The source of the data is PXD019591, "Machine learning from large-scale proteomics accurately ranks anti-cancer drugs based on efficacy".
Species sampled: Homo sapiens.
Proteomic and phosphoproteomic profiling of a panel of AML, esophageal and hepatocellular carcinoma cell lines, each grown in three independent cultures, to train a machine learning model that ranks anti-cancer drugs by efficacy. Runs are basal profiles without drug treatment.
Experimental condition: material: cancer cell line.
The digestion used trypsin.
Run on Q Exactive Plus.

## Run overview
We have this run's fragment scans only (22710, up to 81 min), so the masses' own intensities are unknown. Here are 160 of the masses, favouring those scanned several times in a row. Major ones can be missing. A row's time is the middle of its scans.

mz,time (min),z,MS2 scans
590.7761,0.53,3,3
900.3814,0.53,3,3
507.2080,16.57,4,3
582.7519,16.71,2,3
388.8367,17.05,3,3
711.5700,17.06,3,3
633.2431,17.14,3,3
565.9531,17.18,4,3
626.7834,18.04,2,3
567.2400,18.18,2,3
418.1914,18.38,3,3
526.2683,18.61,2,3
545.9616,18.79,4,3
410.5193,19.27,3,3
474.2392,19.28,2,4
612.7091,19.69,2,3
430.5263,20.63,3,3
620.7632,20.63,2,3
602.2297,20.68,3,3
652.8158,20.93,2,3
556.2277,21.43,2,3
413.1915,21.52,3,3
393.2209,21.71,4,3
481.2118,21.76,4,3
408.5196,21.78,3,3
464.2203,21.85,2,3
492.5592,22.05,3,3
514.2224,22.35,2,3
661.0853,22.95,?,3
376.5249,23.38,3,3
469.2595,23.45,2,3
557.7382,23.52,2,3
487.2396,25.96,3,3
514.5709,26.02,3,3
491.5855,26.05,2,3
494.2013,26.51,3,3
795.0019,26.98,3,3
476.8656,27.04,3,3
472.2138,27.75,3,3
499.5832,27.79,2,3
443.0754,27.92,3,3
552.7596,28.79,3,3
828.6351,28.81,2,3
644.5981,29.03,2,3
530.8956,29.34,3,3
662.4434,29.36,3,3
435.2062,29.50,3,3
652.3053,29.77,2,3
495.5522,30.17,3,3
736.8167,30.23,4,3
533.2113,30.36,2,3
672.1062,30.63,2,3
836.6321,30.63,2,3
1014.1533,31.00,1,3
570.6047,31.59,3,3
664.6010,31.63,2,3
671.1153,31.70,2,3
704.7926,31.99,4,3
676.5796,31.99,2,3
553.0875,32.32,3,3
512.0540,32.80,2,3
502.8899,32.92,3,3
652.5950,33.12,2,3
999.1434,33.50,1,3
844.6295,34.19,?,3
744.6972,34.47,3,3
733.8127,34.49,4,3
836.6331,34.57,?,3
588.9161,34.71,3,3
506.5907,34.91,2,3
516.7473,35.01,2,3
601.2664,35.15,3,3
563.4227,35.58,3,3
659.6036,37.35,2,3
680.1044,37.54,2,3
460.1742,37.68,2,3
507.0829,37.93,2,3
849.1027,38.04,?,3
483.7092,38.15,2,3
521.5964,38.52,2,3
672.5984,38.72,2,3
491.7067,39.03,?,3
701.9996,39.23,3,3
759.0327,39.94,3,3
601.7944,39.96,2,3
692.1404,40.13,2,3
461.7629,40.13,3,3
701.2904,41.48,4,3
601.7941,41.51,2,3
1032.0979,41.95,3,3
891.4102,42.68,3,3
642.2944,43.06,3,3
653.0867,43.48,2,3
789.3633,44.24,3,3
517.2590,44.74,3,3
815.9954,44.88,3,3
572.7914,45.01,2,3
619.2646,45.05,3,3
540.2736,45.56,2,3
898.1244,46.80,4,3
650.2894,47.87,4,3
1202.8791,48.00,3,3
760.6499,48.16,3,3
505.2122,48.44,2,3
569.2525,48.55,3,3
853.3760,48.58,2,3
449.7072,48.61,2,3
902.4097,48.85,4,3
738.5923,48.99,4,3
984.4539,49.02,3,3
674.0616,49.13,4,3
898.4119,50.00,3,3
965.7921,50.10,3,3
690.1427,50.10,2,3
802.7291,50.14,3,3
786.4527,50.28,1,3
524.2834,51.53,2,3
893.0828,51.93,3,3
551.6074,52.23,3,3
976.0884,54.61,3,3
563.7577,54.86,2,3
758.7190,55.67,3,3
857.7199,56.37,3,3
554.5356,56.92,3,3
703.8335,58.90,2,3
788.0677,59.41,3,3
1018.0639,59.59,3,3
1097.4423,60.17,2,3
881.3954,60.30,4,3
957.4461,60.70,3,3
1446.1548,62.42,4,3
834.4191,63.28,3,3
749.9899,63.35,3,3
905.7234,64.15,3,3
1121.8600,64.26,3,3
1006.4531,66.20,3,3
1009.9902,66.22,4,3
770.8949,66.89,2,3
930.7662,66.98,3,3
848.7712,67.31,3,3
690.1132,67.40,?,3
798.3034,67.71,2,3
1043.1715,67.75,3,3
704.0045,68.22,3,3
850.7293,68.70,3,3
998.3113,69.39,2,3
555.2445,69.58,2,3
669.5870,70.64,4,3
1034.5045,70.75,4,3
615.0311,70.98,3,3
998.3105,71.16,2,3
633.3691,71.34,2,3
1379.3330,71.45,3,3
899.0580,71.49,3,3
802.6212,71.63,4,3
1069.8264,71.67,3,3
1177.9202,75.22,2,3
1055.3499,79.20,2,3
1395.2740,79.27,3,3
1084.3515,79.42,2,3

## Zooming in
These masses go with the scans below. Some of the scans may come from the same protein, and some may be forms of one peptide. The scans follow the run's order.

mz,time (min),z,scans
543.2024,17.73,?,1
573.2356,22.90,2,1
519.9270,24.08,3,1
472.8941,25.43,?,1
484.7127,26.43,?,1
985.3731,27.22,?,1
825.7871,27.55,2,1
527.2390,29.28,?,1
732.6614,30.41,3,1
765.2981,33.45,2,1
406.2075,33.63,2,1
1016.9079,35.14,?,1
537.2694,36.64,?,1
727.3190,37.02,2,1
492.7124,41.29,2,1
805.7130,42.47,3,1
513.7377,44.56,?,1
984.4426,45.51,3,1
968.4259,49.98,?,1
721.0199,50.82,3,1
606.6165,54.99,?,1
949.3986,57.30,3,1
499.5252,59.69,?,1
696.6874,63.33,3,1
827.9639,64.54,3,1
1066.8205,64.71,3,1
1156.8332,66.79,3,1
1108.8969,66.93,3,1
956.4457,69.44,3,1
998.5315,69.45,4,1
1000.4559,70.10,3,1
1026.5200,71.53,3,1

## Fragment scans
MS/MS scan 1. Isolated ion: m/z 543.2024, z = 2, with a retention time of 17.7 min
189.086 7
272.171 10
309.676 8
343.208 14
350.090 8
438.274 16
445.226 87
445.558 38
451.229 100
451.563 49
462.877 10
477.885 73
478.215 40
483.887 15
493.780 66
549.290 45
Suggested sequence: [Acetyl]-M[Oxidation]S[Phospho]DAAEAPR, 0.90
From: Cilia- and flagella-associated protein 251 (CFAP251, Q8TBY9)
Assigned peaks: 272.171 (y2), 343.208 (y3)

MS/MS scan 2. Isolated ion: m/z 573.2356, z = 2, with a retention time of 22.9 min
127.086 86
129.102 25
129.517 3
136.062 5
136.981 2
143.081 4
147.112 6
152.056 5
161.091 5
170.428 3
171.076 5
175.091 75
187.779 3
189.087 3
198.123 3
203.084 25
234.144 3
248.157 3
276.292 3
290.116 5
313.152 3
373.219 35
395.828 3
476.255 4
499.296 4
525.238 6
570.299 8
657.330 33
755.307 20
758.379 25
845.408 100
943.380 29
Suggested sequence: AMSTSQS[Phospho]PTR, 0.95
From: Zinc finger protein with KRAB and SCAN domains 8 (ZKSCAN8, Q15776)
Assigned peaks: 161.091 (internal-ST-CO), 171.076 (internal-ST-H2O), 175.091 (a2), 189.087 (internal-ST), 203.084 (b2), 290.116 (b3), 373.219 (y3), 570.299 (y5-H3PO4), 657.330 (y6-H3PO4), 755.307 (y6), 758.379 (y7-H3PO4), 845.408 (y8-H3PO4), 943.380 (y8)

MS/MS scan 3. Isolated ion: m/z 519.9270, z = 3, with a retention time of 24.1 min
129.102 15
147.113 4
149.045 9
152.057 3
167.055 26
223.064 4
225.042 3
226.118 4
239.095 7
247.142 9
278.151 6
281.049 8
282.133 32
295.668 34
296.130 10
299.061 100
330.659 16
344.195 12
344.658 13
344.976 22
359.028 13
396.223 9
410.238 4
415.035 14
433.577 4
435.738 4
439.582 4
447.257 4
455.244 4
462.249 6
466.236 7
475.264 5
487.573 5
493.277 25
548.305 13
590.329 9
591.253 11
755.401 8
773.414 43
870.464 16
Suggested sequence: SKT[Phospho]PPPPPQTAQTK, 0.60 or S[Phospho]KTPPPPPQTAQTK, 0.35
The site of the modification is ambiguous.
From: Adenomatous polyposis coli protein (APC, P25054)
Assigned peaks (top candidate): 129.102 (y1-H2O), 147.113 (y1), 226.118 (internal-PQ), 247.142 (b5-H3PO4++), 295.668 (b6-H3PO4++), 296.130 (b5++), 344.195 (b7-H3PO4++), 344.658 (b6++), 396.223 (b4-H3PO4), 435.738 (y8++), 447.257 (y4), 475.264 (y9-H2O++), 493.277 (b5-H3PO4), 548.305 (y5), 590.329 (b6-H3PO4), 591.253 (b5), 755.401 (y7-H2O), 773.414 (y7), 870.464 (y8)

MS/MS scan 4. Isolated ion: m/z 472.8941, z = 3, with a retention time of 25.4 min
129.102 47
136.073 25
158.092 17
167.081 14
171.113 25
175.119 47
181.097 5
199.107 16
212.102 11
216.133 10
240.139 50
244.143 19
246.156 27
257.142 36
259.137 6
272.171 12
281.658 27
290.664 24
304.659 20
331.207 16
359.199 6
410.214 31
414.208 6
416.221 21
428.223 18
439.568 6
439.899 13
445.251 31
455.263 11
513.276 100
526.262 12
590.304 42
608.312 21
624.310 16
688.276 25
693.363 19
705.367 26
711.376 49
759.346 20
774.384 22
Suggested sequence: RSPSPT[Phospho]PTPGPSR, 0.65 or RSPS[Phospho]PTPTPGPSR, 0.25 or RS[Phospho]PSPTPTPGPSR, 0.05
The site of the modification is ambiguous.
From: Histone H3-like centromeric protein A (CENPA, P49450)
Assigned peaks (top candidate): 158.092 (y1-NH3), 171.113 (internal-PT-CO), 175.119 (y1), 181.097 (internal-PT-H2O), 199.107 (internal-PT), 257.142 (y5++), 304.659 (b6-H3PO4++), 359.199 (y3), 410.214 (b4-H2O), 416.221 (y4), 428.223 (b4), 513.276 (y5), 608.312 (b6-H3PO4), 688.276 (b6-H2O), 693.363 (y7-H2O), 705.367 (b7-H3PO4), 711.376 (y7)

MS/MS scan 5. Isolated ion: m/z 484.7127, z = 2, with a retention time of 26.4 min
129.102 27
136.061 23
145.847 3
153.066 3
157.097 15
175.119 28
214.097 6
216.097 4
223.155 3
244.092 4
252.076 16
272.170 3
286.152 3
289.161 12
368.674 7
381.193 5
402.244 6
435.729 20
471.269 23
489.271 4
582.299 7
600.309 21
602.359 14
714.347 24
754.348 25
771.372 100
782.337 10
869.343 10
Suggested sequence: VGNES[Phospho]LNR, 0.99
From: DNA-directed RNA polymerase I subunit RPA49 (POLR1E, Q9GZS1)
Assigned peaks: 129.102 (a2), 157.097 (b2), 175.119 (y1), 216.097 (internal-NE-CO), 244.092 (internal-NE), 289.161 (y2), 402.244 (y3), 471.269 (y4-H3PO4), 600.309 (y5-H3PO4), 714.347 (y6-H3PO4), 771.372 (y7-H3PO4), 869.343 (y7)

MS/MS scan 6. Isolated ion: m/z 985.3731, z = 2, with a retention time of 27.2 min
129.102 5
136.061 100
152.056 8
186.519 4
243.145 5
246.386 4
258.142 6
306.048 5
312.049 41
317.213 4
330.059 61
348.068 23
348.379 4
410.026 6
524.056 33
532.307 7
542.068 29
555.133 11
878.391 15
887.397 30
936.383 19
Suggested sequence: KNS[Phospho]STDQGS[Phospho]DEEGSLQK, 0.10 or KNSS[Phospho]TDQGS[Phospho]DEEGSLQK, 0.10 or KNS[Phospho]S[Phospho]TDQGSDEEGSLQK, 0.10 or KNSST[Phospho]DQGS[Phospho]DEEGSLQK, 0.05
The site of the modification is ambiguous.
From: General transcription factor 3C polypeptide 1 (GTF3C1, Q12789), if the peptide is right
Assigned peaks (top candidate): 129.102 (y1-H2O), 243.145 (b2), 258.142 (y2-NH3), 532.307 (y5), 887.397 (y8-H2O), 936.383 (precursor-H3PO4++)

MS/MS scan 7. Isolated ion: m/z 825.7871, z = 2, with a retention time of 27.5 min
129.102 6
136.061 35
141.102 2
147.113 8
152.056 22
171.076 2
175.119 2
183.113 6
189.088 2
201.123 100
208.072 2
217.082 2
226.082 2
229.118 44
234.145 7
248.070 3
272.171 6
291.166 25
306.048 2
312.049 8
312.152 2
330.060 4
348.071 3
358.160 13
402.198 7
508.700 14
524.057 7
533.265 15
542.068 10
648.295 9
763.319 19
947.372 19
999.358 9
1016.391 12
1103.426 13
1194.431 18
Suggested sequence: not identified

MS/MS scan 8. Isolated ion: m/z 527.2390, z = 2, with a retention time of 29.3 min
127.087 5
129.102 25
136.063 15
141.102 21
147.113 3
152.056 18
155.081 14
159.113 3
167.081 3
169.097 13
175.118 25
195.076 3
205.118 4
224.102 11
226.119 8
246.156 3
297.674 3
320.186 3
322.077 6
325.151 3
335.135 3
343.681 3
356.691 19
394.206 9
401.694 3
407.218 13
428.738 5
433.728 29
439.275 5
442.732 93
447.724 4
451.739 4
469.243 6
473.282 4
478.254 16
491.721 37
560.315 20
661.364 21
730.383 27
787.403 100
Suggested sequence: APGS[Phospho]TSNLAR, 0.99
From: G2 and S phase-expressed protein 1 (GTSE1, Q9NYZ3)
Assigned peaks: 127.087 (internal-PG-CO), 141.102 (a2), 155.081 (internal-PG), 169.097 (b2), 175.118 (y1), 226.119 (b3), 246.156 (y2), 322.077 (internal-PGS[Phospho]), 394.206 (y8-H3PO4++), 442.732 (y9-H3PO4++), 473.282 (y4), 478.254 (precursor-H3PO4++), 491.721 (y9++), 560.315 (y5), 661.364 (y6), 730.383 (y7-H3PO4), 787.403 (y8-H3PO4)

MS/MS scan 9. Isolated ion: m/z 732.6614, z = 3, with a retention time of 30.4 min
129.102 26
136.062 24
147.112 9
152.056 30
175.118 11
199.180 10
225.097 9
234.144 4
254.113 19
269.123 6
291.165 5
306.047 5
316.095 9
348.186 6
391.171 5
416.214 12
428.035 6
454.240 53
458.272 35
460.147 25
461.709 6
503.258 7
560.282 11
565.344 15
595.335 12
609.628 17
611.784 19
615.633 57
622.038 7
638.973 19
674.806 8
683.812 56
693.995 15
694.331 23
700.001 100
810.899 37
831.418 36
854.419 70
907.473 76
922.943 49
Suggested sequence: S[Phospho]PSHSSSNRPFTPPTSTGGSK, 0.85
From: Mediator of RNA polymerase II transcription subunit 1 (MED1, Q15648)
Assigned peaks: 129.102 (y1-H2O), 147.112 (y1), 234.144 (y2), 254.113 (b3-H3PO4), 291.165 (y3), 348.186 (y4), 391.171 (b4-H3PO4), 416.214 (y9++), 461.709 (b9-H3PO4++), 615.633 (y18+++), 700.001 (precursor-H3PO4+++), 810.899 (y16++), 831.418 (y9), 854.419 (y17++), 922.943 (y18++)

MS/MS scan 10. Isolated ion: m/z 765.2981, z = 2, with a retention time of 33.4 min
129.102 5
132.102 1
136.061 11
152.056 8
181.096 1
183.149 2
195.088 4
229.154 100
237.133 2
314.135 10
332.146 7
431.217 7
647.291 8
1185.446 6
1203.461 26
Suggested sequence: GHHVTDS[Phospho]ENDEPL, 0.95
From: Protein IWS1 homolog (IWS1, Q96ST2)
Assigned peaks: 132.102 (y1), 195.088 (b2), 229.154 (y2), 237.133 (internal-HV), 314.135 (b3-H2O), 332.146 (b3), 431.217 (b4), 647.291 (b6), 1203.461 (b11-H3PO4)

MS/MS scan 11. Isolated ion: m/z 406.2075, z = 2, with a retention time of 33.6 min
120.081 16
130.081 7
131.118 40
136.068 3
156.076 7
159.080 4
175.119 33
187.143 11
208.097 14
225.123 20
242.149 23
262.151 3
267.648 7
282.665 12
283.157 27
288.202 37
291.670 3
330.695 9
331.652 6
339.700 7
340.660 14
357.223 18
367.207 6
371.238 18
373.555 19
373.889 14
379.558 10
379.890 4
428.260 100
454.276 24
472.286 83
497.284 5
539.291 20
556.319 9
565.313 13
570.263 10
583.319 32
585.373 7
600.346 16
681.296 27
Suggested sequence: ALGTT[Phospho]LR, 0.65 or ALGT[Phospho]TLR, 0.10 or ALGT[Phospho]TIR, 0.10
From: Nephrin (NPHS1, O60500) (or a close relative)
Assigned peaks (top candidate): 175.119 (y1), 242.149 (b3), 288.202 (y2), 357.223 (precursor-H3PO4++), 371.238 (y3-H3PO4), 472.286 (y4-H3PO4), 570.263 (y4)

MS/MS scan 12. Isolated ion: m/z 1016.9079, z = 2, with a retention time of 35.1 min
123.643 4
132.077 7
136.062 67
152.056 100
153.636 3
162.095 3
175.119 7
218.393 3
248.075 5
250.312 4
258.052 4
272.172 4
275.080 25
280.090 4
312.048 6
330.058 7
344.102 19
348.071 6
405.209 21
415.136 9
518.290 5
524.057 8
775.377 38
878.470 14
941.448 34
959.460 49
Suggested sequence: NC[Carbamidomethyl]SASTSQAS[Phospho]PSPC[Carbamidomethyl]ITER, 0.75
From: a variant or close relative of ADP-ribosylation factor-like protein 6-interacting protein 4 (ARL6IP4, Q66PJ3), if the peptide is right
Assigned peaks: 175.119 (y1), 258.052 (b2-NH3), 275.080 (b2), 344.102 (b3-H2O), 405.209 (y3), 415.136 (b4-H2O), 518.290 (y4), 775.377 (y6), 941.448 (y8-H2O), 959.460 (y8)

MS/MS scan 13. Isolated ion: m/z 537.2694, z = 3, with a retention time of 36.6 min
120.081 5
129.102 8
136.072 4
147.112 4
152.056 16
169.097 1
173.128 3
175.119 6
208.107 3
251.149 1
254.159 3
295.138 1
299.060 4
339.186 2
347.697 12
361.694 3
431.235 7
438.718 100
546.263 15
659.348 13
Suggested sequence: KTSAVSS[Phospho]PLLDQQR, 0.65 or KTSAVS[Phospho]SPLLDQQR, 0.15 or KTS[Phospho]AVSSPLLDQQR, 0.05
The site of the modification is ambiguous.
From: Zinc finger CCCH domain-containing protein 13 (ZC3H13, Q5T200)
Assigned peaks (top candidate): 175.119 (y1), 431.235 (y3), 546.263 (y4), 659.348 (y5)

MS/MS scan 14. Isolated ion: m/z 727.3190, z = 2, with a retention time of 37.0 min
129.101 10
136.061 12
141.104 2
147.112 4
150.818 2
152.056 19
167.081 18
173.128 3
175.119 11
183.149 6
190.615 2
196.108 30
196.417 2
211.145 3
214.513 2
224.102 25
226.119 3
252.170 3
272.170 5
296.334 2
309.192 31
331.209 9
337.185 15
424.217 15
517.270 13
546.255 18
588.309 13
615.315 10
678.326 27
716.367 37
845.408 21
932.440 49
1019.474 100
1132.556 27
Suggested sequence: GS[Phospho]PLSSEGAAGEGVR, 0.99
From: CapZ-interacting protein (RCSD1, Q6JBY9)
Assigned peaks: 175.119 (y1), 183.149 (internal-PL-CO), 211.145 (internal-PL), 224.102 (b3-H3PO4), 331.209 (y3), 337.185 (b4-H3PO4), 424.217 (b5-H3PO4), 517.270 (y5), 588.309 (y6), 615.315 (y13++), 678.326 (precursor-H3PO4++), 716.367 (y8), 845.408 (y9), 932.440 (y10), 1019.474 (y11), 1132.556 (y12)

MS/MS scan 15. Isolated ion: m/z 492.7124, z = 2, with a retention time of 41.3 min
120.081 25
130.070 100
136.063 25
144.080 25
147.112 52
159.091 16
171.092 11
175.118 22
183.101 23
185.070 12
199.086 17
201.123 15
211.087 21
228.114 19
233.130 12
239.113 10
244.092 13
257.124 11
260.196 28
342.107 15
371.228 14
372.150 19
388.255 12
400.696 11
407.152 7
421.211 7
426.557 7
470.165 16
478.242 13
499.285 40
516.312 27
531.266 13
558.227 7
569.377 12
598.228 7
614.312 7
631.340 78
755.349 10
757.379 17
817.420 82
Suggested sequence: S[Phospho]WDQQIK, 0.99
From: Histone RNA hairpin-binding protein (SLBP, Q14493)
Assigned peaks: 147.112 (y1), 159.091 (Imm-W), 244.092 (internal-DQ), 257.124 (internal-QQ), 260.196 (y2), 371.228 (y3-NH3), 372.150 (internal-DQQ), 388.255 (y3), 400.696 (y6-NH3++), 499.285 (y4-NH3), 516.312 (y4), 558.227 (internal-WDQQ), 614.312 (y5-NH3), 631.340 (y5), 817.420 (y6)

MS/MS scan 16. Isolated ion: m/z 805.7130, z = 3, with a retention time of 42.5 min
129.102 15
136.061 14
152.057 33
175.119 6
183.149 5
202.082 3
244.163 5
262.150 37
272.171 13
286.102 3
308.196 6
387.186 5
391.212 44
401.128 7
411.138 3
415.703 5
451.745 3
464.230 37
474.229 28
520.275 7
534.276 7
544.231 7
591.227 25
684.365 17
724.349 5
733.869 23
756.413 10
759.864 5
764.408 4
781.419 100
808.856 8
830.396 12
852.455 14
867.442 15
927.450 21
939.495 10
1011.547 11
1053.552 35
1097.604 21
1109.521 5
Suggested sequence: SRS[Phospho]PTPPSSAGLGSNSAPPIPDSR, 0.55 or S[Phospho]RSPTPPSSAGLGSNSAPPIPDSR, 0.25 or SRSPT[Phospho]PPSSAGLGSNSAPPIPDSR, 0.05
The site of the modification is ambiguous.
From: Calcium homeostasis endoplasmic reticulum protein (CHERP, Q8IWX8)
Assigned peaks (top candidate): 175.119 (y1), 202.082 (internal-SN), 262.150 (y2), 308.196 (internal-PPI), 391.212 (y7++), 411.138 (b3), 474.229 (y4), 520.275 (internal-PPIPD), 544.231 (b11-H2O++), 591.227 (b5-H2O), 684.365 (y6), 781.419 (y7), 808.856 (b17-H2O++), 852.455 (y8), 939.495 (y9)

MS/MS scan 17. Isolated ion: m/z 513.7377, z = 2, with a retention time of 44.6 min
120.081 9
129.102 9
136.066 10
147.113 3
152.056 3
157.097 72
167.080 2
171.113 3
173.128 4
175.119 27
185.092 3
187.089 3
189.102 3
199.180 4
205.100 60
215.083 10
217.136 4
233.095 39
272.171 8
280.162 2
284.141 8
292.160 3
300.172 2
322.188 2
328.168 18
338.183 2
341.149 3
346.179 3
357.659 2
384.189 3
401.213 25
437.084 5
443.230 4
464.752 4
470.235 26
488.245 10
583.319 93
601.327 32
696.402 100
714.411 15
Suggested sequence: TMIIS[Phospho]PER, 0.98
From: Splicing factor 3B subunit 1 (SF3B1, O75533)
Assigned peaks: 175.119 (y1), 205.100 (a2), 215.083 (b2-H2O), 233.095 (b2), 292.160 (y5-H3PO4++), 328.168 (b3-H2O), 341.149 (y5++), 346.179 (b3), 384.189 (y3-NH3), 401.213 (y3), 464.752 (precursor-H3PO4++), 470.235 (y4-H3PO4), 583.319 (y5-H3PO4), 696.402 (y6-H3PO4)

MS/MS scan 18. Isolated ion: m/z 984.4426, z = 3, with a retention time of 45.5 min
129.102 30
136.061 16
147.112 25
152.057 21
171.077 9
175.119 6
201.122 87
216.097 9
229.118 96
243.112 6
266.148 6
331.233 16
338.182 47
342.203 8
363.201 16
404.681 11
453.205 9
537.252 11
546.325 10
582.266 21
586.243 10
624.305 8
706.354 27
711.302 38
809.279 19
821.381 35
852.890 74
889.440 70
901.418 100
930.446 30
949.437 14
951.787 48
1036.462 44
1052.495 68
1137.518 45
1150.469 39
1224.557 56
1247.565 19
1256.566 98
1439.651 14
Suggested sequence: DLLPS[Phospho]GSRDEPPPASQSTSQDC[Carbamidomethyl]SQALK, 0.60 or DLLPSGS[Phospho]RDEPPPASQSTSQDC[Carbamidomethyl]SQALK, 0.40
The site of the modification is ambiguous.
From: Transport and Golgi organization protein 1 homolog (MIA3, Q5JRA6)
Assigned peaks (top candidate): 129.102 (y1-H2O), 147.112 (y1), 201.122 (a2), 216.097 (internal-SQ), 229.118 (b2), 266.148 (internal-PPA), 331.233 (y3), 342.203 (b3), 363.201 (internal-PPPA), 546.325 (y5), 706.354 (y6), 821.381 (y7), 852.890 (y16++), 901.418 (y17++), 949.437 (y8), 951.787 (precursor-H3PO4+++), 1036.462 (y9), 1052.495 (b10-H3PO4), 1137.518 (y10), 1150.469 (b10), 1224.557 (y11), 1256.566 (y24-H3PO4++), 1439.651 (y13)

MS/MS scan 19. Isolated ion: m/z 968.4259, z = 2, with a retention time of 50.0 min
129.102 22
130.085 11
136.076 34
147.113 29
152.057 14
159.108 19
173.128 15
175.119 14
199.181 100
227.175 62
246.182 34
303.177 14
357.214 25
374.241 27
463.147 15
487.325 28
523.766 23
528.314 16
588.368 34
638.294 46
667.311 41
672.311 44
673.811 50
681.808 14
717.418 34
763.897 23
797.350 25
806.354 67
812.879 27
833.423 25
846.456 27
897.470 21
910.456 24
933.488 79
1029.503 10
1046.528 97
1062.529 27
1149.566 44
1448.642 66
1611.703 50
Suggested sequence: IIYDS[Phospho]DSESEETLQVK, 0.98
From: Replication factor C subunit 1 (RFC1, P35251)
Assigned peaks: 129.102 (y1-H2O), 130.085 (y1-NH3), 136.076 (Imm-Y), 147.113 (y1), 199.181 (a2), 227.175 (b2), 246.182 (y2), 357.214 (y3-NH3), 374.241 (y3), 487.325 (y4), 588.368 (y5), 667.311 (y12-H3PO4++), 717.418 (y6), 806.354 (y14-H3PO4++), 846.456 (y7), 933.488 (y8), 1062.529 (y9), 1149.566 (y10), 1448.642 (y13-H3PO4), 1611.703 (y14-H3PO4)

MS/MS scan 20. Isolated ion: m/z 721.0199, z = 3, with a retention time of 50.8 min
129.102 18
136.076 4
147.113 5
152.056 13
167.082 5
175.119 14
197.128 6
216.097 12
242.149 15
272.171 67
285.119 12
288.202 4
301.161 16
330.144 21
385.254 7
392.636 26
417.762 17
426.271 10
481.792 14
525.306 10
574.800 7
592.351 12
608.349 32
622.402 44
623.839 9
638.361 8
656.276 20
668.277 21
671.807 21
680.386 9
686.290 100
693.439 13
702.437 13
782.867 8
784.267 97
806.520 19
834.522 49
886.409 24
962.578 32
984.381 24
Suggested sequence: GSRPPLILQSQ[Deamidated]S[Phospho]LPC[Carbamidomethyl]SSPR, 0.75 or GSRPPLILQSQS[Phospho]LPC[Carbamidomethyl]SSPR at M+1, 0.10
A deamidated peptide is hard to tell from a heavier isotope of the unmodified one.
From: Nipped-B-like protein (NIPBL, Q6KC79)
Assigned peaks (top candidate): 175.119 (y1), 216.097 (internal-QS), 242.149 (internal-LQ), 272.171 (y2), 301.161 (b3), 417.762 (b8++), 481.792 (b9++), 525.306 (b10++), 608.349 (b6), 686.290 (y6-NH3), 806.520 (a8), 834.522 (b8), 962.578 (b9)

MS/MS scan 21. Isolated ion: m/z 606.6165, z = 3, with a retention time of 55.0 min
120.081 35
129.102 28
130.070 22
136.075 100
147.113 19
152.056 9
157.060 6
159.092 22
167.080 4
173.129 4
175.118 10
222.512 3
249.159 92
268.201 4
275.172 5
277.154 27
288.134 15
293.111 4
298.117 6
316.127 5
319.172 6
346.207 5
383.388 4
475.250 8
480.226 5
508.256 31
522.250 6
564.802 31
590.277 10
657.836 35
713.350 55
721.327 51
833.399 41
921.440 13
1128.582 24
Suggested sequence: LYEWIS[Phospho]IDKDEAGAK, 0.99
From: Phosphatidylinositol 3,4,5-trisphosphate 5-phosphatase 2 (INPPL1, O15357)
Assigned peaks: 129.102 (y1-H2O), 136.075 (Imm-Y), 147.113 (y1), 159.092 (Imm-W), 249.159 (a2), 275.172 (y3), 277.154 (b2), 288.134 (internal-EW-CO), 293.111 (internal-YE), 298.117 (internal-EW-H2O), 316.127 (internal-EW), 346.207 (y4), 475.250 (y5), 508.256 (y10-H3PO4++), 564.802 (y11-H3PO4++), 590.277 (y6), 657.836 (y12-H3PO4++), 833.399 (y8), 1128.582 (y11-H3PO4)

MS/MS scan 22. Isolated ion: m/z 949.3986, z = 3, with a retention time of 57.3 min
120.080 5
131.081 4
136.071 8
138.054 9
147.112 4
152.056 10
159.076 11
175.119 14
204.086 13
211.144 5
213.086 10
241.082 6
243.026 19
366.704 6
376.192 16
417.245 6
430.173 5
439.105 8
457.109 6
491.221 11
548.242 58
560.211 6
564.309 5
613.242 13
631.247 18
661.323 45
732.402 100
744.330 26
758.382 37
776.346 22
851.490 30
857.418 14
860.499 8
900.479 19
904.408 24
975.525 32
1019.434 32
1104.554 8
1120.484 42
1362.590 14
Suggested sequence: S[Phospho]NSSMAALIAQSENNQTDQDLGDNSR, 0.45 or SNSS[Phospho]MAALIAQSENNQTDQDLGDNSR, 0.30 or SNS[Phospho]SMAALIAQSENNQTDQDLGDNSR, 0.25
The site of the modification is ambiguous.
From: Protein AF-10 (MLLT10, P55197)
Assigned peaks (top candidate): 175.119 (y1), 376.192 (y3), 491.221 (y4), 548.242 (y5), 560.211 (b6-H3PO4), 631.247 (b7-H3PO4), 661.323 (y6), 744.330 (b8-H3PO4), 776.346 (y7), 857.418 (b9-H3PO4), 904.408 (y8), 1019.434 (y9), 1120.484 (y10), 1362.590 (y12)

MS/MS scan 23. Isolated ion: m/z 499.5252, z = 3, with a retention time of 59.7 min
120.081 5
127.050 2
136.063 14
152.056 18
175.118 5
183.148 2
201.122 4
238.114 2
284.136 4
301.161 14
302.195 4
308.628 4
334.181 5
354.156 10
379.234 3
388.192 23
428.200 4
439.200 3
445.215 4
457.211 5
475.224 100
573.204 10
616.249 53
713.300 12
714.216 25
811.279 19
Suggested sequence: S[Phospho]FHFDPLSSGS[Phospho]R, 0.90 or S[Phospho]FHFDPLSS[Phospho]GSR, 0.10
The site of the modification is ambiguous.
From: Palmitoyltransferase ZDHHC5 (ZDHHC5, Q9C0B5)
Assigned peaks (top candidate): 120.081 (Imm-F), 175.118 (y1), 201.122 (internal-LS), 238.114 (y5-H3PO4++), 301.161 (y3-H3PO4), 308.628 (b5-H3PO4++), 354.156 (b3-H3PO4), 388.192 (y4-H3PO4), 457.211 (b8-H3PO4++), 475.224 (y5-H3PO4), 573.204 (y5), 616.249 (b5-H3PO4), 713.300 (b6-H3PO4), 714.216 (b5), 811.279 (b6)

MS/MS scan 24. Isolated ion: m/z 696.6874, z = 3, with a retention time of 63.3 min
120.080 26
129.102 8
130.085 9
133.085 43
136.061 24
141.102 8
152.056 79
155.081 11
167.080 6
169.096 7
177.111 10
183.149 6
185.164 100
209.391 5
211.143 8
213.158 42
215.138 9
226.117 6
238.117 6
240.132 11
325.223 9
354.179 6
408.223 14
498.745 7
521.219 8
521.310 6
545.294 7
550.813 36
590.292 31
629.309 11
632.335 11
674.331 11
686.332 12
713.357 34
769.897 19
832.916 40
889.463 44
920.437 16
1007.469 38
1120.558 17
Suggested sequence: LVIGS[Phospho]LPAHLSPHMFGGFK, 0.99
From: E3 ubiquitin-protein ligase ZNRF2 (ZNRF2, Q8NHG8)
Assigned peaks: 120.080 (Imm-F), 129.102 (y1-H2O), 130.085 (y1-NH3), 141.102 (internal-PA-CO), 169.096 (internal-PA), 183.149 (internal-LP-CO), 185.164 (a2), 211.143 (internal-LP), 213.158 (b2), 408.223 (y4), 629.309 (y11++), 686.332 (y6), 713.357 (y13++), 769.897 (y14++), 832.916 (y16-H3PO4++), 889.463 (y17-H3PO4++), 920.437 (y8), 1007.469 (y9), 1120.558 (y10)

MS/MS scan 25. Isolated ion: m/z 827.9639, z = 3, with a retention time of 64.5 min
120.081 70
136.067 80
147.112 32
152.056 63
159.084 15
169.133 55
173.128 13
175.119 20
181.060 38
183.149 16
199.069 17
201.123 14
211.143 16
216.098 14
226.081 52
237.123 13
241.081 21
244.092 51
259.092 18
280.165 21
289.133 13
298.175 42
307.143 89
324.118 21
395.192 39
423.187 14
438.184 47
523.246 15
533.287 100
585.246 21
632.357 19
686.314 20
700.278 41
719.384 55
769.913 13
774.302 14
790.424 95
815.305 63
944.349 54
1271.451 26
Suggested sequence: QDPVTYIS[Phospho]ET[Phospho]DEEDDFMC[Carbamidomethyl]K, 0.45 or QDPVT[Phospho]YISET[Phospho]DEEDDFMC[Carbamidomethyl]K, 0.35 or QDPVT[Phospho]YIS[Phospho]ETDEEDDFMC[Carbamidomethyl]K, 0.15
The site of the modification is ambiguous.
From: Replication factor C subunit 1 (RFC1, P35251)
Assigned peaks (top candidate): 120.081 (Imm-F), 147.112 (y1), 173.128 (internal-VT-CO), 201.123 (internal-VT), 216.098 (a2), 226.081 (b2-H2O), 241.081 (internal-EE-H2O), 244.092 (b2), 259.092 (internal-EE), 280.165 (internal-PVT-H2O), 289.133 (y2-H2O), 298.175 (internal-PVT), 307.143 (y2), 324.118 (b3-NH3), 423.187 (b4-NH3), 438.184 (y3), 523.246 (b5-H2O), 585.246 (y4), 686.314 (b6-H2O), 700.278 (y5), 815.305 (y6), 944.349 (y7), 1271.451 (y10-H3PO4)

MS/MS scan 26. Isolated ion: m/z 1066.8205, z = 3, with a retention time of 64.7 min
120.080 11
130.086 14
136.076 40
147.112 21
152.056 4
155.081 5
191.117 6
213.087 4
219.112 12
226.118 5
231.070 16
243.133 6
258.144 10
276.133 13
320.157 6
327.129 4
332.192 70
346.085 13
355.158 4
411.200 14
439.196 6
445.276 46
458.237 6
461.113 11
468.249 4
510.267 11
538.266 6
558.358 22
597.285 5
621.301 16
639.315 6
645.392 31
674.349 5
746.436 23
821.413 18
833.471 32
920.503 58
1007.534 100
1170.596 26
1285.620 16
Suggested sequence: FAGYVTSIAATELEDDDDDYSSSTSLLGQK, 0.99
From: Splicing factor 3B subunit 1 (SF3B1, O75533)
Assigned peaks: 120.080 (Imm-F), 130.086 (y1-NH3), 136.076 (Imm-Y), 147.112 (y1), 191.117 (a2), 219.112 (b2), 243.133 (internal-EL), 258.144 (y2-NH3), 276.133 (b3), 320.157 (internal-GYV), 332.192 (y3), 346.085 (internal-DDD), 411.200 (a4), 439.196 (b4), 445.276 (y4), 461.113 (internal-DDDD), 510.267 (a5), 538.266 (b5), 558.358 (y5), 621.301 (b6-H2O), 639.315 (b6), 645.392 (y6), 746.436 (y7), 821.413 (b8-H2O), 833.471 (y8), 920.503 (y9), 1007.534 (y10), 1170.596 (y11), 1285.620 (y12)

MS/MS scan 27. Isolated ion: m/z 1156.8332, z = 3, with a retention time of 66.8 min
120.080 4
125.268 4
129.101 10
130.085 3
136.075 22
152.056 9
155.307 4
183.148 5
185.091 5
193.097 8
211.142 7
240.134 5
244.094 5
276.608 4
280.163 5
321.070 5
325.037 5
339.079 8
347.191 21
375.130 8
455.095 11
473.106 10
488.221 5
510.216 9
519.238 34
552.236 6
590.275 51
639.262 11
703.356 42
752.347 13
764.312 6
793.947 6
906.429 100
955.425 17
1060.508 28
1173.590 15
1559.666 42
Suggested sequence: LDDAHSLGSGAGEGYEPIS[Phospho]DDELDEILAGDAEK, 0.90
From: Zinc finger CCCH domain-containing protein 13 (ZC3H13, Q5T200)
Assigned peaks: 129.101 (y1-H2O), 130.085 (y1-NH3), 136.075 (Imm-Y), 183.148 (internal-PI-CO), 211.142 (internal-PI), 347.191 (y3), 519.238 (y5), 552.236 (b5), 590.275 (y6), 639.262 (b6), 703.356 (y7), 752.347 (b7), 906.429 (y17-H3PO4++), 955.425 (y17++), 1060.508 (y10), 1173.590 (y11), 1559.666 (b16)

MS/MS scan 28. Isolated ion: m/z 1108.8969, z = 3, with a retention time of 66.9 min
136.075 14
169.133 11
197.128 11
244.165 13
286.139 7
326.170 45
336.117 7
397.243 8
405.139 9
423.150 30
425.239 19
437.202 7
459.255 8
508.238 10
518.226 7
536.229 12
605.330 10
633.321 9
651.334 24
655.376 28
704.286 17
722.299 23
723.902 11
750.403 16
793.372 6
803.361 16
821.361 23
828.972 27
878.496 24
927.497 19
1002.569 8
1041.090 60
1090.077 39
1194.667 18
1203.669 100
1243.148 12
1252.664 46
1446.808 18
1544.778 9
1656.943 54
Suggested sequence: unassigned

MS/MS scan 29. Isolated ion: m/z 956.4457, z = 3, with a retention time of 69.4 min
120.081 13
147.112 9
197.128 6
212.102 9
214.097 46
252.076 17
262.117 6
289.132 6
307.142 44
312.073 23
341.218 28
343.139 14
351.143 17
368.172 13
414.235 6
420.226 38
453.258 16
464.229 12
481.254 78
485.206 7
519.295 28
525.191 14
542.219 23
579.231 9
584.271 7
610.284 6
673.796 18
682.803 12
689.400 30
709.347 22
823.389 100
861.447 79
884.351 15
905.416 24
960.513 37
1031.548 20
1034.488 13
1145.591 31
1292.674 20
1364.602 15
Suggested sequence: [Gln->pyro-Glu]-QEMLQTEGSQC[Carbamidomethyl]AKTFINLM[Oxidation]THIC[Carbamidomethyl]K, 0.85
From: V-type proton ATPase subunit H (ATP6V1H, Q9UI12)
Assigned peaks: 120.081 (Imm-F), 147.112 (y1), 289.132 (y2-H2O), 307.142 (y2), 420.226 (y3), 485.206 (b4), 1145.591 (y9)

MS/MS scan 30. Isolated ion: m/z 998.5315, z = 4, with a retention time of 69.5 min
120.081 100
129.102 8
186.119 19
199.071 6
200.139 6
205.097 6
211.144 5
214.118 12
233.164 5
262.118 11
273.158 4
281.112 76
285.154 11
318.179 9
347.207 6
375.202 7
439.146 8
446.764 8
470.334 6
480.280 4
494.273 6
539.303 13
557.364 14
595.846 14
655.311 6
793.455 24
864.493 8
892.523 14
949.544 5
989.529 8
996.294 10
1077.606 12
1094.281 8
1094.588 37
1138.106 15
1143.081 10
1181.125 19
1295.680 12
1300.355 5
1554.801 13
Suggested sequence: NVAKPSPVVGQLIDLSSPLIQLS[Phospho]PEADKENVDSPLLK, 0.85
From: G2 and S phase-expressed protein 1 (GTSE1, Q9NYZ3)
Assigned peaks: 129.102 (y1-H2O), 214.118 (b2), 285.154 (b3), 446.764 (b9++), 470.334 (y4), 480.280 (internal-PSPVV), 539.303 (b11++), 557.364 (y5), 595.846 (b12++), 793.455 (b8), 892.523 (b9), 949.544 (b10), 989.529 (y18-H3PO4++), 1077.606 (b11), 1094.588 (y20-H3PO4++), 1138.106 (y21-H3PO4++), 1295.680 (y24-H3PO4++), 1554.801 (y14)

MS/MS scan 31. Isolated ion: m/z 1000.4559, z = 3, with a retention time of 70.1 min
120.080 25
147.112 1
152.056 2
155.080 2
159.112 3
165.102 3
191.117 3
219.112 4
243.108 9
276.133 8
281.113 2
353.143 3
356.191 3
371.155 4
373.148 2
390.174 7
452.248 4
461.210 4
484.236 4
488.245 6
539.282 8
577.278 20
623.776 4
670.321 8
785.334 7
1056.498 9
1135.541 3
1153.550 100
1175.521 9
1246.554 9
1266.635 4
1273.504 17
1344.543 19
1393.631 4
Suggested sequence: SVEERDS[Phospho]GSFVAFQNIPGSELMSSFAK, 0.50 or SVEERDSGS[Phospho]FVAFQNIPGSELMSSFAK, 0.25 or S[Phospho]VEERDSGSFVAFQNIPGSELMSSFAK, 0.15
The site of the modification is ambiguous.
From: Lamina-associated polypeptide 2, isoform alpha (TMPO, P42166)
Assigned peaks (top candidate): 120.080 (Imm-F), 147.112 (y1), 155.080 (internal-PG), 159.112 (a2), 191.117 (internal-AF-CO), 219.112 (internal-AF), 243.108 (internal-QN), 276.133 (internal-FQ), 356.191 (internal-QNI), 371.155 (internal-PGSE), 390.174 (internal-FQN), 452.248 (y4), 461.210 (internal-AFQN), 484.236 (internal-PGSEL), 539.282 (y5), 577.278 (y11++), 670.321 (y6), 785.334 (b7-H3PO4), 1056.498 (y10), 1135.541 (y11-H2O), 1153.550 (y11), 1175.521 (b11-H3PO4), 1246.554 (b12-H3PO4), 1266.635 (y12), 1273.504 (b11), 1344.543 (b12), 1393.631 (b13-H3PO4)

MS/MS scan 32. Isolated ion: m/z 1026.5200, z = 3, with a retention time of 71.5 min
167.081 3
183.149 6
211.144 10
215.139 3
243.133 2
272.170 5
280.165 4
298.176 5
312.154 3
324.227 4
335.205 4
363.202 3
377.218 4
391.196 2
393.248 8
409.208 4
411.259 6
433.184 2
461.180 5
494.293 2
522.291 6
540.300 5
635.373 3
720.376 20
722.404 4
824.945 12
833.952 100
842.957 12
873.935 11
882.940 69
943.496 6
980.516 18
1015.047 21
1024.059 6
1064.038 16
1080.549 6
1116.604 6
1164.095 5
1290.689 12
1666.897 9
Suggested sequence: ELSPLISLPS[Phospho]PVPPLS[Phospho]PIHSNQQTLPR, 0.80 or ELSPLIS[Phospho]LPSPVPPLS[Phospho]PIHSNQQTLPR, 0.05
The site of the modification is ambiguous.
From: AF4/FMR2 family member 1 (AFF1, P51825)
Assigned peaks (top candidate): 183.149 (internal-PL-CO), 211.144 (internal-PL), 215.139 (a2), 243.133 (b2), 272.170 (y2), 280.165 (internal-LSP-H2O), 298.176 (internal-LSP), 312.154 (b3-H2O), 324.227 (internal-PLI), 363.202 (y6-NH3++), 409.208 (b4-H2O), 411.259 (internal-LSPL), 461.180 (internal-PS[Phospho]PV), 522.291 (b5-H2O), 540.300 (b5), 635.373 (b6-H2O), 722.404 (b7-H2O), 833.952 (y15-H3PO4++), 873.935 (y15-H2O++), 882.940 (y15++), 943.496 (y8), 1064.038 (y19-H3PO4++), 1080.549 (y9), 1164.095 (y21-H3PO4++), 1290.689 (y11), 1666.897 (y15-H3PO4)

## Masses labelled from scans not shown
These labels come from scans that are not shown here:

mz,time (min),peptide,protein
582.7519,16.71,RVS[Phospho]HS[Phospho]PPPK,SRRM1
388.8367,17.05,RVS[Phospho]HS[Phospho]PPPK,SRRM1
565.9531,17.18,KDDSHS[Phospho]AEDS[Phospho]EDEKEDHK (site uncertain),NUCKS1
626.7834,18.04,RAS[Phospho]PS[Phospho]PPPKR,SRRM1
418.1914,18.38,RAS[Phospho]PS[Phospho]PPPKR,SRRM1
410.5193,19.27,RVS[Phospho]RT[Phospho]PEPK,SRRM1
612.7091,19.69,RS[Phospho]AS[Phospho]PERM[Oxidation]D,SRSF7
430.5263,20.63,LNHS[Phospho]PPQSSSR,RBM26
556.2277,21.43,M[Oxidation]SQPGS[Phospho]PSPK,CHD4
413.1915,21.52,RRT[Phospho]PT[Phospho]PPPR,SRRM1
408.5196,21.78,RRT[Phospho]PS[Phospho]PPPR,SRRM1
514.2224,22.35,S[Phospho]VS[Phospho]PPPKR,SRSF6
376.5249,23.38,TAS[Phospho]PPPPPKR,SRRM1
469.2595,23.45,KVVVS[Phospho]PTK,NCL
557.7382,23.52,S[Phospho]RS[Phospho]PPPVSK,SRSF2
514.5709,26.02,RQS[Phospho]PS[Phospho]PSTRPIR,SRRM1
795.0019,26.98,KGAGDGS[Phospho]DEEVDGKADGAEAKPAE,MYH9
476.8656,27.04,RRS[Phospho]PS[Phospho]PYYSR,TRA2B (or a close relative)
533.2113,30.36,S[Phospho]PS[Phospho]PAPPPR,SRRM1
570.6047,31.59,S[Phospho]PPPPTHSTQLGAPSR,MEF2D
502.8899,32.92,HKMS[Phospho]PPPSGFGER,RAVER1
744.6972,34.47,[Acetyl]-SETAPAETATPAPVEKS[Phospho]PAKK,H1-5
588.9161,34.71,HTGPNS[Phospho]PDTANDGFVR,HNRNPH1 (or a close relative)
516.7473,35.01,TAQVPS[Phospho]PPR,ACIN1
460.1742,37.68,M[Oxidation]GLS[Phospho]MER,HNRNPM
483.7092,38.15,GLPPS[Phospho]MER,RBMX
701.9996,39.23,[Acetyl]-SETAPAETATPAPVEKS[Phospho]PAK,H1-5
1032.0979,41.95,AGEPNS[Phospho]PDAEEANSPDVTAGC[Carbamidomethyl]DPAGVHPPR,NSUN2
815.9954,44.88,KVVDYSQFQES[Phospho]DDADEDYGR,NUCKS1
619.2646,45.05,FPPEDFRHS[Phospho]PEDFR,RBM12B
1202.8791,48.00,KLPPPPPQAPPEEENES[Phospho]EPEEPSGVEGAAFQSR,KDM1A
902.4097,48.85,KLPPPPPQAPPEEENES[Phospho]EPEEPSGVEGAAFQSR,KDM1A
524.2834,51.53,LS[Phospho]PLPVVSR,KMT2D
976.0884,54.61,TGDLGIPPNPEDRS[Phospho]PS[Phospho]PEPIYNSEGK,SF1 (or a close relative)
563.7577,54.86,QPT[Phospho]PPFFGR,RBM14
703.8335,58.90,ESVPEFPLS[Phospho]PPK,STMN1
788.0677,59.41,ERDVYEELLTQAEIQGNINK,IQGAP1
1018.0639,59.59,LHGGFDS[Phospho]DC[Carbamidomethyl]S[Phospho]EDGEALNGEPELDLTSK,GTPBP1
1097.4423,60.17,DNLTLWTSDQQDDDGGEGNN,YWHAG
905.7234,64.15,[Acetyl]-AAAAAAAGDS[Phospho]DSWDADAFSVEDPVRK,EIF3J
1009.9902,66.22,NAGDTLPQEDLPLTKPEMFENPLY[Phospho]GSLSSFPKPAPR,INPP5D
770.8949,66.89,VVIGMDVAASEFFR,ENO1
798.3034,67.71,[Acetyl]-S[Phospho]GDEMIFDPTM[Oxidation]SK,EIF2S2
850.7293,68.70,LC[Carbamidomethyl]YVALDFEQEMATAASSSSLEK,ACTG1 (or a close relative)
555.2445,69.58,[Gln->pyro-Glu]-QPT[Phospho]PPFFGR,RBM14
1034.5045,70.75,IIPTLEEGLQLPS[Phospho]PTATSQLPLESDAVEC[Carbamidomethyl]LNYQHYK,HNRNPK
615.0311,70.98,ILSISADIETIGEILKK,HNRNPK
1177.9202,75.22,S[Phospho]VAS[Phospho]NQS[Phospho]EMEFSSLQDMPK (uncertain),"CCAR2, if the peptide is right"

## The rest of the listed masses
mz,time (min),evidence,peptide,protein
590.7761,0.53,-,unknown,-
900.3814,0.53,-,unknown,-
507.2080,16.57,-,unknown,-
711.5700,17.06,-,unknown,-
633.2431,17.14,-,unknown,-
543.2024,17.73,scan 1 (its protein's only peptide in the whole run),[Acetyl]-M[Oxidation]S[Phospho]DAAEAPR,CFAP251 (rests on one peptide)
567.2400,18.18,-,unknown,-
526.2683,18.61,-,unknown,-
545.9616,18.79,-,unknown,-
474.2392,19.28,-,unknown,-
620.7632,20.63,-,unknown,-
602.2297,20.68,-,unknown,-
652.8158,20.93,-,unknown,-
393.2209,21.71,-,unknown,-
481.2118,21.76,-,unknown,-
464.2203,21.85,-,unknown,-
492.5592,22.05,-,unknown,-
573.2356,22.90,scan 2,AMSTSQS[Phospho]PTR,ZKSCAN8
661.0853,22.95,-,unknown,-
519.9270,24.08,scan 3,SKT[Phospho]PPPPPQTAQTK (site uncertain),APC
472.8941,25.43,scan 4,RSPSPT[Phospho]PTPGPSR (site uncertain),CENPA
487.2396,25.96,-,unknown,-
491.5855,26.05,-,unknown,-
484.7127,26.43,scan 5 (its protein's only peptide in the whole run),VGNES[Phospho]LNR,POLR1E (rests on one peptide)
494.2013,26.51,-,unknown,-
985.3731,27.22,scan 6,KNS[Phospho]STDQGS[Phospho]DEEGSLQK (only a guess),"GTF3C1, if the peptide is right"
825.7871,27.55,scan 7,unknown,-
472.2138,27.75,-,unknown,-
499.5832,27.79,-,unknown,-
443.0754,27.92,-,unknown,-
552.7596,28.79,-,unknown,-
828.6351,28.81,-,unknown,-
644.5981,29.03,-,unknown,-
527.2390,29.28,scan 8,APGS[Phospho]TSNLAR,GTSE1
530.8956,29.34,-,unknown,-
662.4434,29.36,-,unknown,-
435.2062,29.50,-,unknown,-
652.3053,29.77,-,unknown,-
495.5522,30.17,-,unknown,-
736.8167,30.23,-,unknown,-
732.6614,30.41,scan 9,S[Phospho]PSHSSSNRPFTPPTSTGGSK,MED1
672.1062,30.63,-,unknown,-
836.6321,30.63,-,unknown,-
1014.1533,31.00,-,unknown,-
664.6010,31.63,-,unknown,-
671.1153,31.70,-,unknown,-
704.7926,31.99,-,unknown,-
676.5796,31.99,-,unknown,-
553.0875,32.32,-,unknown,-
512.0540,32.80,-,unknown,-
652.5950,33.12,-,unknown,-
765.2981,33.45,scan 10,GHHVTDS[Phospho]ENDEPL,IWS1
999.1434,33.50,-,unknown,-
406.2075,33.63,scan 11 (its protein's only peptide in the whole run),ALGTT[Phospho]LR (site uncertain),NPHS1 (or a close relative) (rests on one peptide)
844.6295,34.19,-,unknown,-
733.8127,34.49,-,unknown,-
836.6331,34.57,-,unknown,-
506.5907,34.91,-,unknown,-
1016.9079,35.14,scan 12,NC[Carbamidomethyl]SASTSQAS[Phospho]PSPC[Carbamidomethyl]ITER (uncertain),"a variant or close relative of ARL6IP4, if the peptide is right"
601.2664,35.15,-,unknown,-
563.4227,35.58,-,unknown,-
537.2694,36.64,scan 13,KTSAVSS[Phospho]PLLDQQR (site uncertain),ZC3H13
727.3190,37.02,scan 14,GS[Phospho]PLSSEGAAGEGVR,RCSD1
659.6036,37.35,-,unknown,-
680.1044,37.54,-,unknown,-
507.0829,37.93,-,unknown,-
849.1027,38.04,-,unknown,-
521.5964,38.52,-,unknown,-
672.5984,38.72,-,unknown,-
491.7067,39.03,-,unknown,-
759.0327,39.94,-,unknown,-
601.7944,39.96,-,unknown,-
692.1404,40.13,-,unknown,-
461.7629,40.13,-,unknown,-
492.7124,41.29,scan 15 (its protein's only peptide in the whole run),S[Phospho]WDQQIK,SLBP (rests on one peptide)
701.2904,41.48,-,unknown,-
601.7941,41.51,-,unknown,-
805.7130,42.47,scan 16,SRS[Phospho]PTPPSSAGLGSNSAPPIPDSR (site uncertain),CHERP
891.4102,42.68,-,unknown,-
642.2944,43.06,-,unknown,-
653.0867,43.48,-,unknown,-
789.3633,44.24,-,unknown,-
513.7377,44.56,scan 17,TMIIS[Phospho]PER,SF3B1
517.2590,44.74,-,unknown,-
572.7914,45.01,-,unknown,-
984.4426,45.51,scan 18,DLLPS[Phospho]GSRDEPPPASQSTSQDC[Carbamidomethyl]SQALK (site uncertain),MIA3
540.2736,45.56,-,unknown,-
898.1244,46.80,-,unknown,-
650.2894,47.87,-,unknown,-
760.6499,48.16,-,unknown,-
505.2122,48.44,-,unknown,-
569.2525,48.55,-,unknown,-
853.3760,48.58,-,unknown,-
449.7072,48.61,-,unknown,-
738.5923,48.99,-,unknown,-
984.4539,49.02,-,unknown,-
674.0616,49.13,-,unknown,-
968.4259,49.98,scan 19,IIYDS[Phospho]DSESEETLQVK,RFC1
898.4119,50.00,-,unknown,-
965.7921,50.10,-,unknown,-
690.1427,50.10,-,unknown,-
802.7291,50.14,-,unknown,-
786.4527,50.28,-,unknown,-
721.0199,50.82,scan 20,GSRPPLILQSQ[Deamidated]S[Phospho]LPC[Carbamidomethyl]SSPR (uncertain),NIPBL
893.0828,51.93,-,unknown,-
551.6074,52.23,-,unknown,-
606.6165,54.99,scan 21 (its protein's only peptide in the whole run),LYEWIS[Phospho]IDKDEAGAK,INPPL1 (rests on one peptide)
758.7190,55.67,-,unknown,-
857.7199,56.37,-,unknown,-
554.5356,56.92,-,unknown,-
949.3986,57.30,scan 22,S[Phospho]NSSMAALIAQSENNQTDQDLGDNSR (site uncertain),MLLT10
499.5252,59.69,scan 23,S[Phospho]FHFDPLSSGS[Phospho]R (site uncertain),ZDHHC5
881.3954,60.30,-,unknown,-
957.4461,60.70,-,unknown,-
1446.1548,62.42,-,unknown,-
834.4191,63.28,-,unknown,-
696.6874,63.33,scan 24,LVIGS[Phospho]LPAHLSPHMFGGFK,ZNRF2
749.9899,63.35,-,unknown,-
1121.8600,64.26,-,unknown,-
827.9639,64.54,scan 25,QDPVTYIS[Phospho]ET[Phospho]DEEDDFMC[Carbamidomethyl]K (site uncertain),RFC1
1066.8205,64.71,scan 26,FAGYVTSIAATELEDDDDDYSSSTSLLGQK,SF3B1
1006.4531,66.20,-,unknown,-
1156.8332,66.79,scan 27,LDDAHSLGSGAGEGYEPIS[Phospho]DDELDEILAGDAEK,ZC3H13
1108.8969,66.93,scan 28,unknown,-
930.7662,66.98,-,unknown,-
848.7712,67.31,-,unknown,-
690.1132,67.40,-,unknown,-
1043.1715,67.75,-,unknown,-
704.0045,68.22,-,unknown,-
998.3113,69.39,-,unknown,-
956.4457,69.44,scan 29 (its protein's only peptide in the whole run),[Gln->pyro-Glu]-QEMLQTEGSQC[Carbamidomethyl]AKTFINLM[Oxidation]THIC[Carbamidomethyl]K,ATP6V1H (rests on one peptide)
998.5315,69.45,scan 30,NVAKPSPVVGQLIDLSSPLIQLS[Phospho]PEADKENVDSPLLK,GTSE1
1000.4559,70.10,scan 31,SVEERDS[Phospho]GSFVAFQNIPGSELMSSFAK (site uncertain),TMPO
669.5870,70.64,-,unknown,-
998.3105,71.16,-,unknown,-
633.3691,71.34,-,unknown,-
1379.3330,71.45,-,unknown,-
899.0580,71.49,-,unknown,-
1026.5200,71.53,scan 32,ELSPLISLPS[Phospho]PVPPLS[Phospho]PIHSNQQTLPR (site uncertain),AFF1
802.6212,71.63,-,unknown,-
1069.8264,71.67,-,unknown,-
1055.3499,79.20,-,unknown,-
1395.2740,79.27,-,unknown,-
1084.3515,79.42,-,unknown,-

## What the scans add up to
- Scans 8 and 30: 2 peptides of G2 and S phase-expressed protein 1 (GTSE1, Q9NYZ3). These scans cover residues 319-328 and 702-738 of its 739 residues.
- Scans 13 and 27: 2 peptides of Zinc finger CCCH domain-containing protein 13 (ZC3H13, Q5T200). These scans cover residues 236-249 and 1447-1479 of its 1668 residues.
- Scans 17 and 26: 2 peptides of Splicing factor 3B subunit 1 (SF3B1, O75533). These scans cover residues 51-80 and 125-132 of its 1304 residues.
- Scans 19 and 25: 2 peptides of Replication factor C subunit 1 (RFC1, P35251). These scans cover residues 65-80 and 101-119 of its 1148 residues.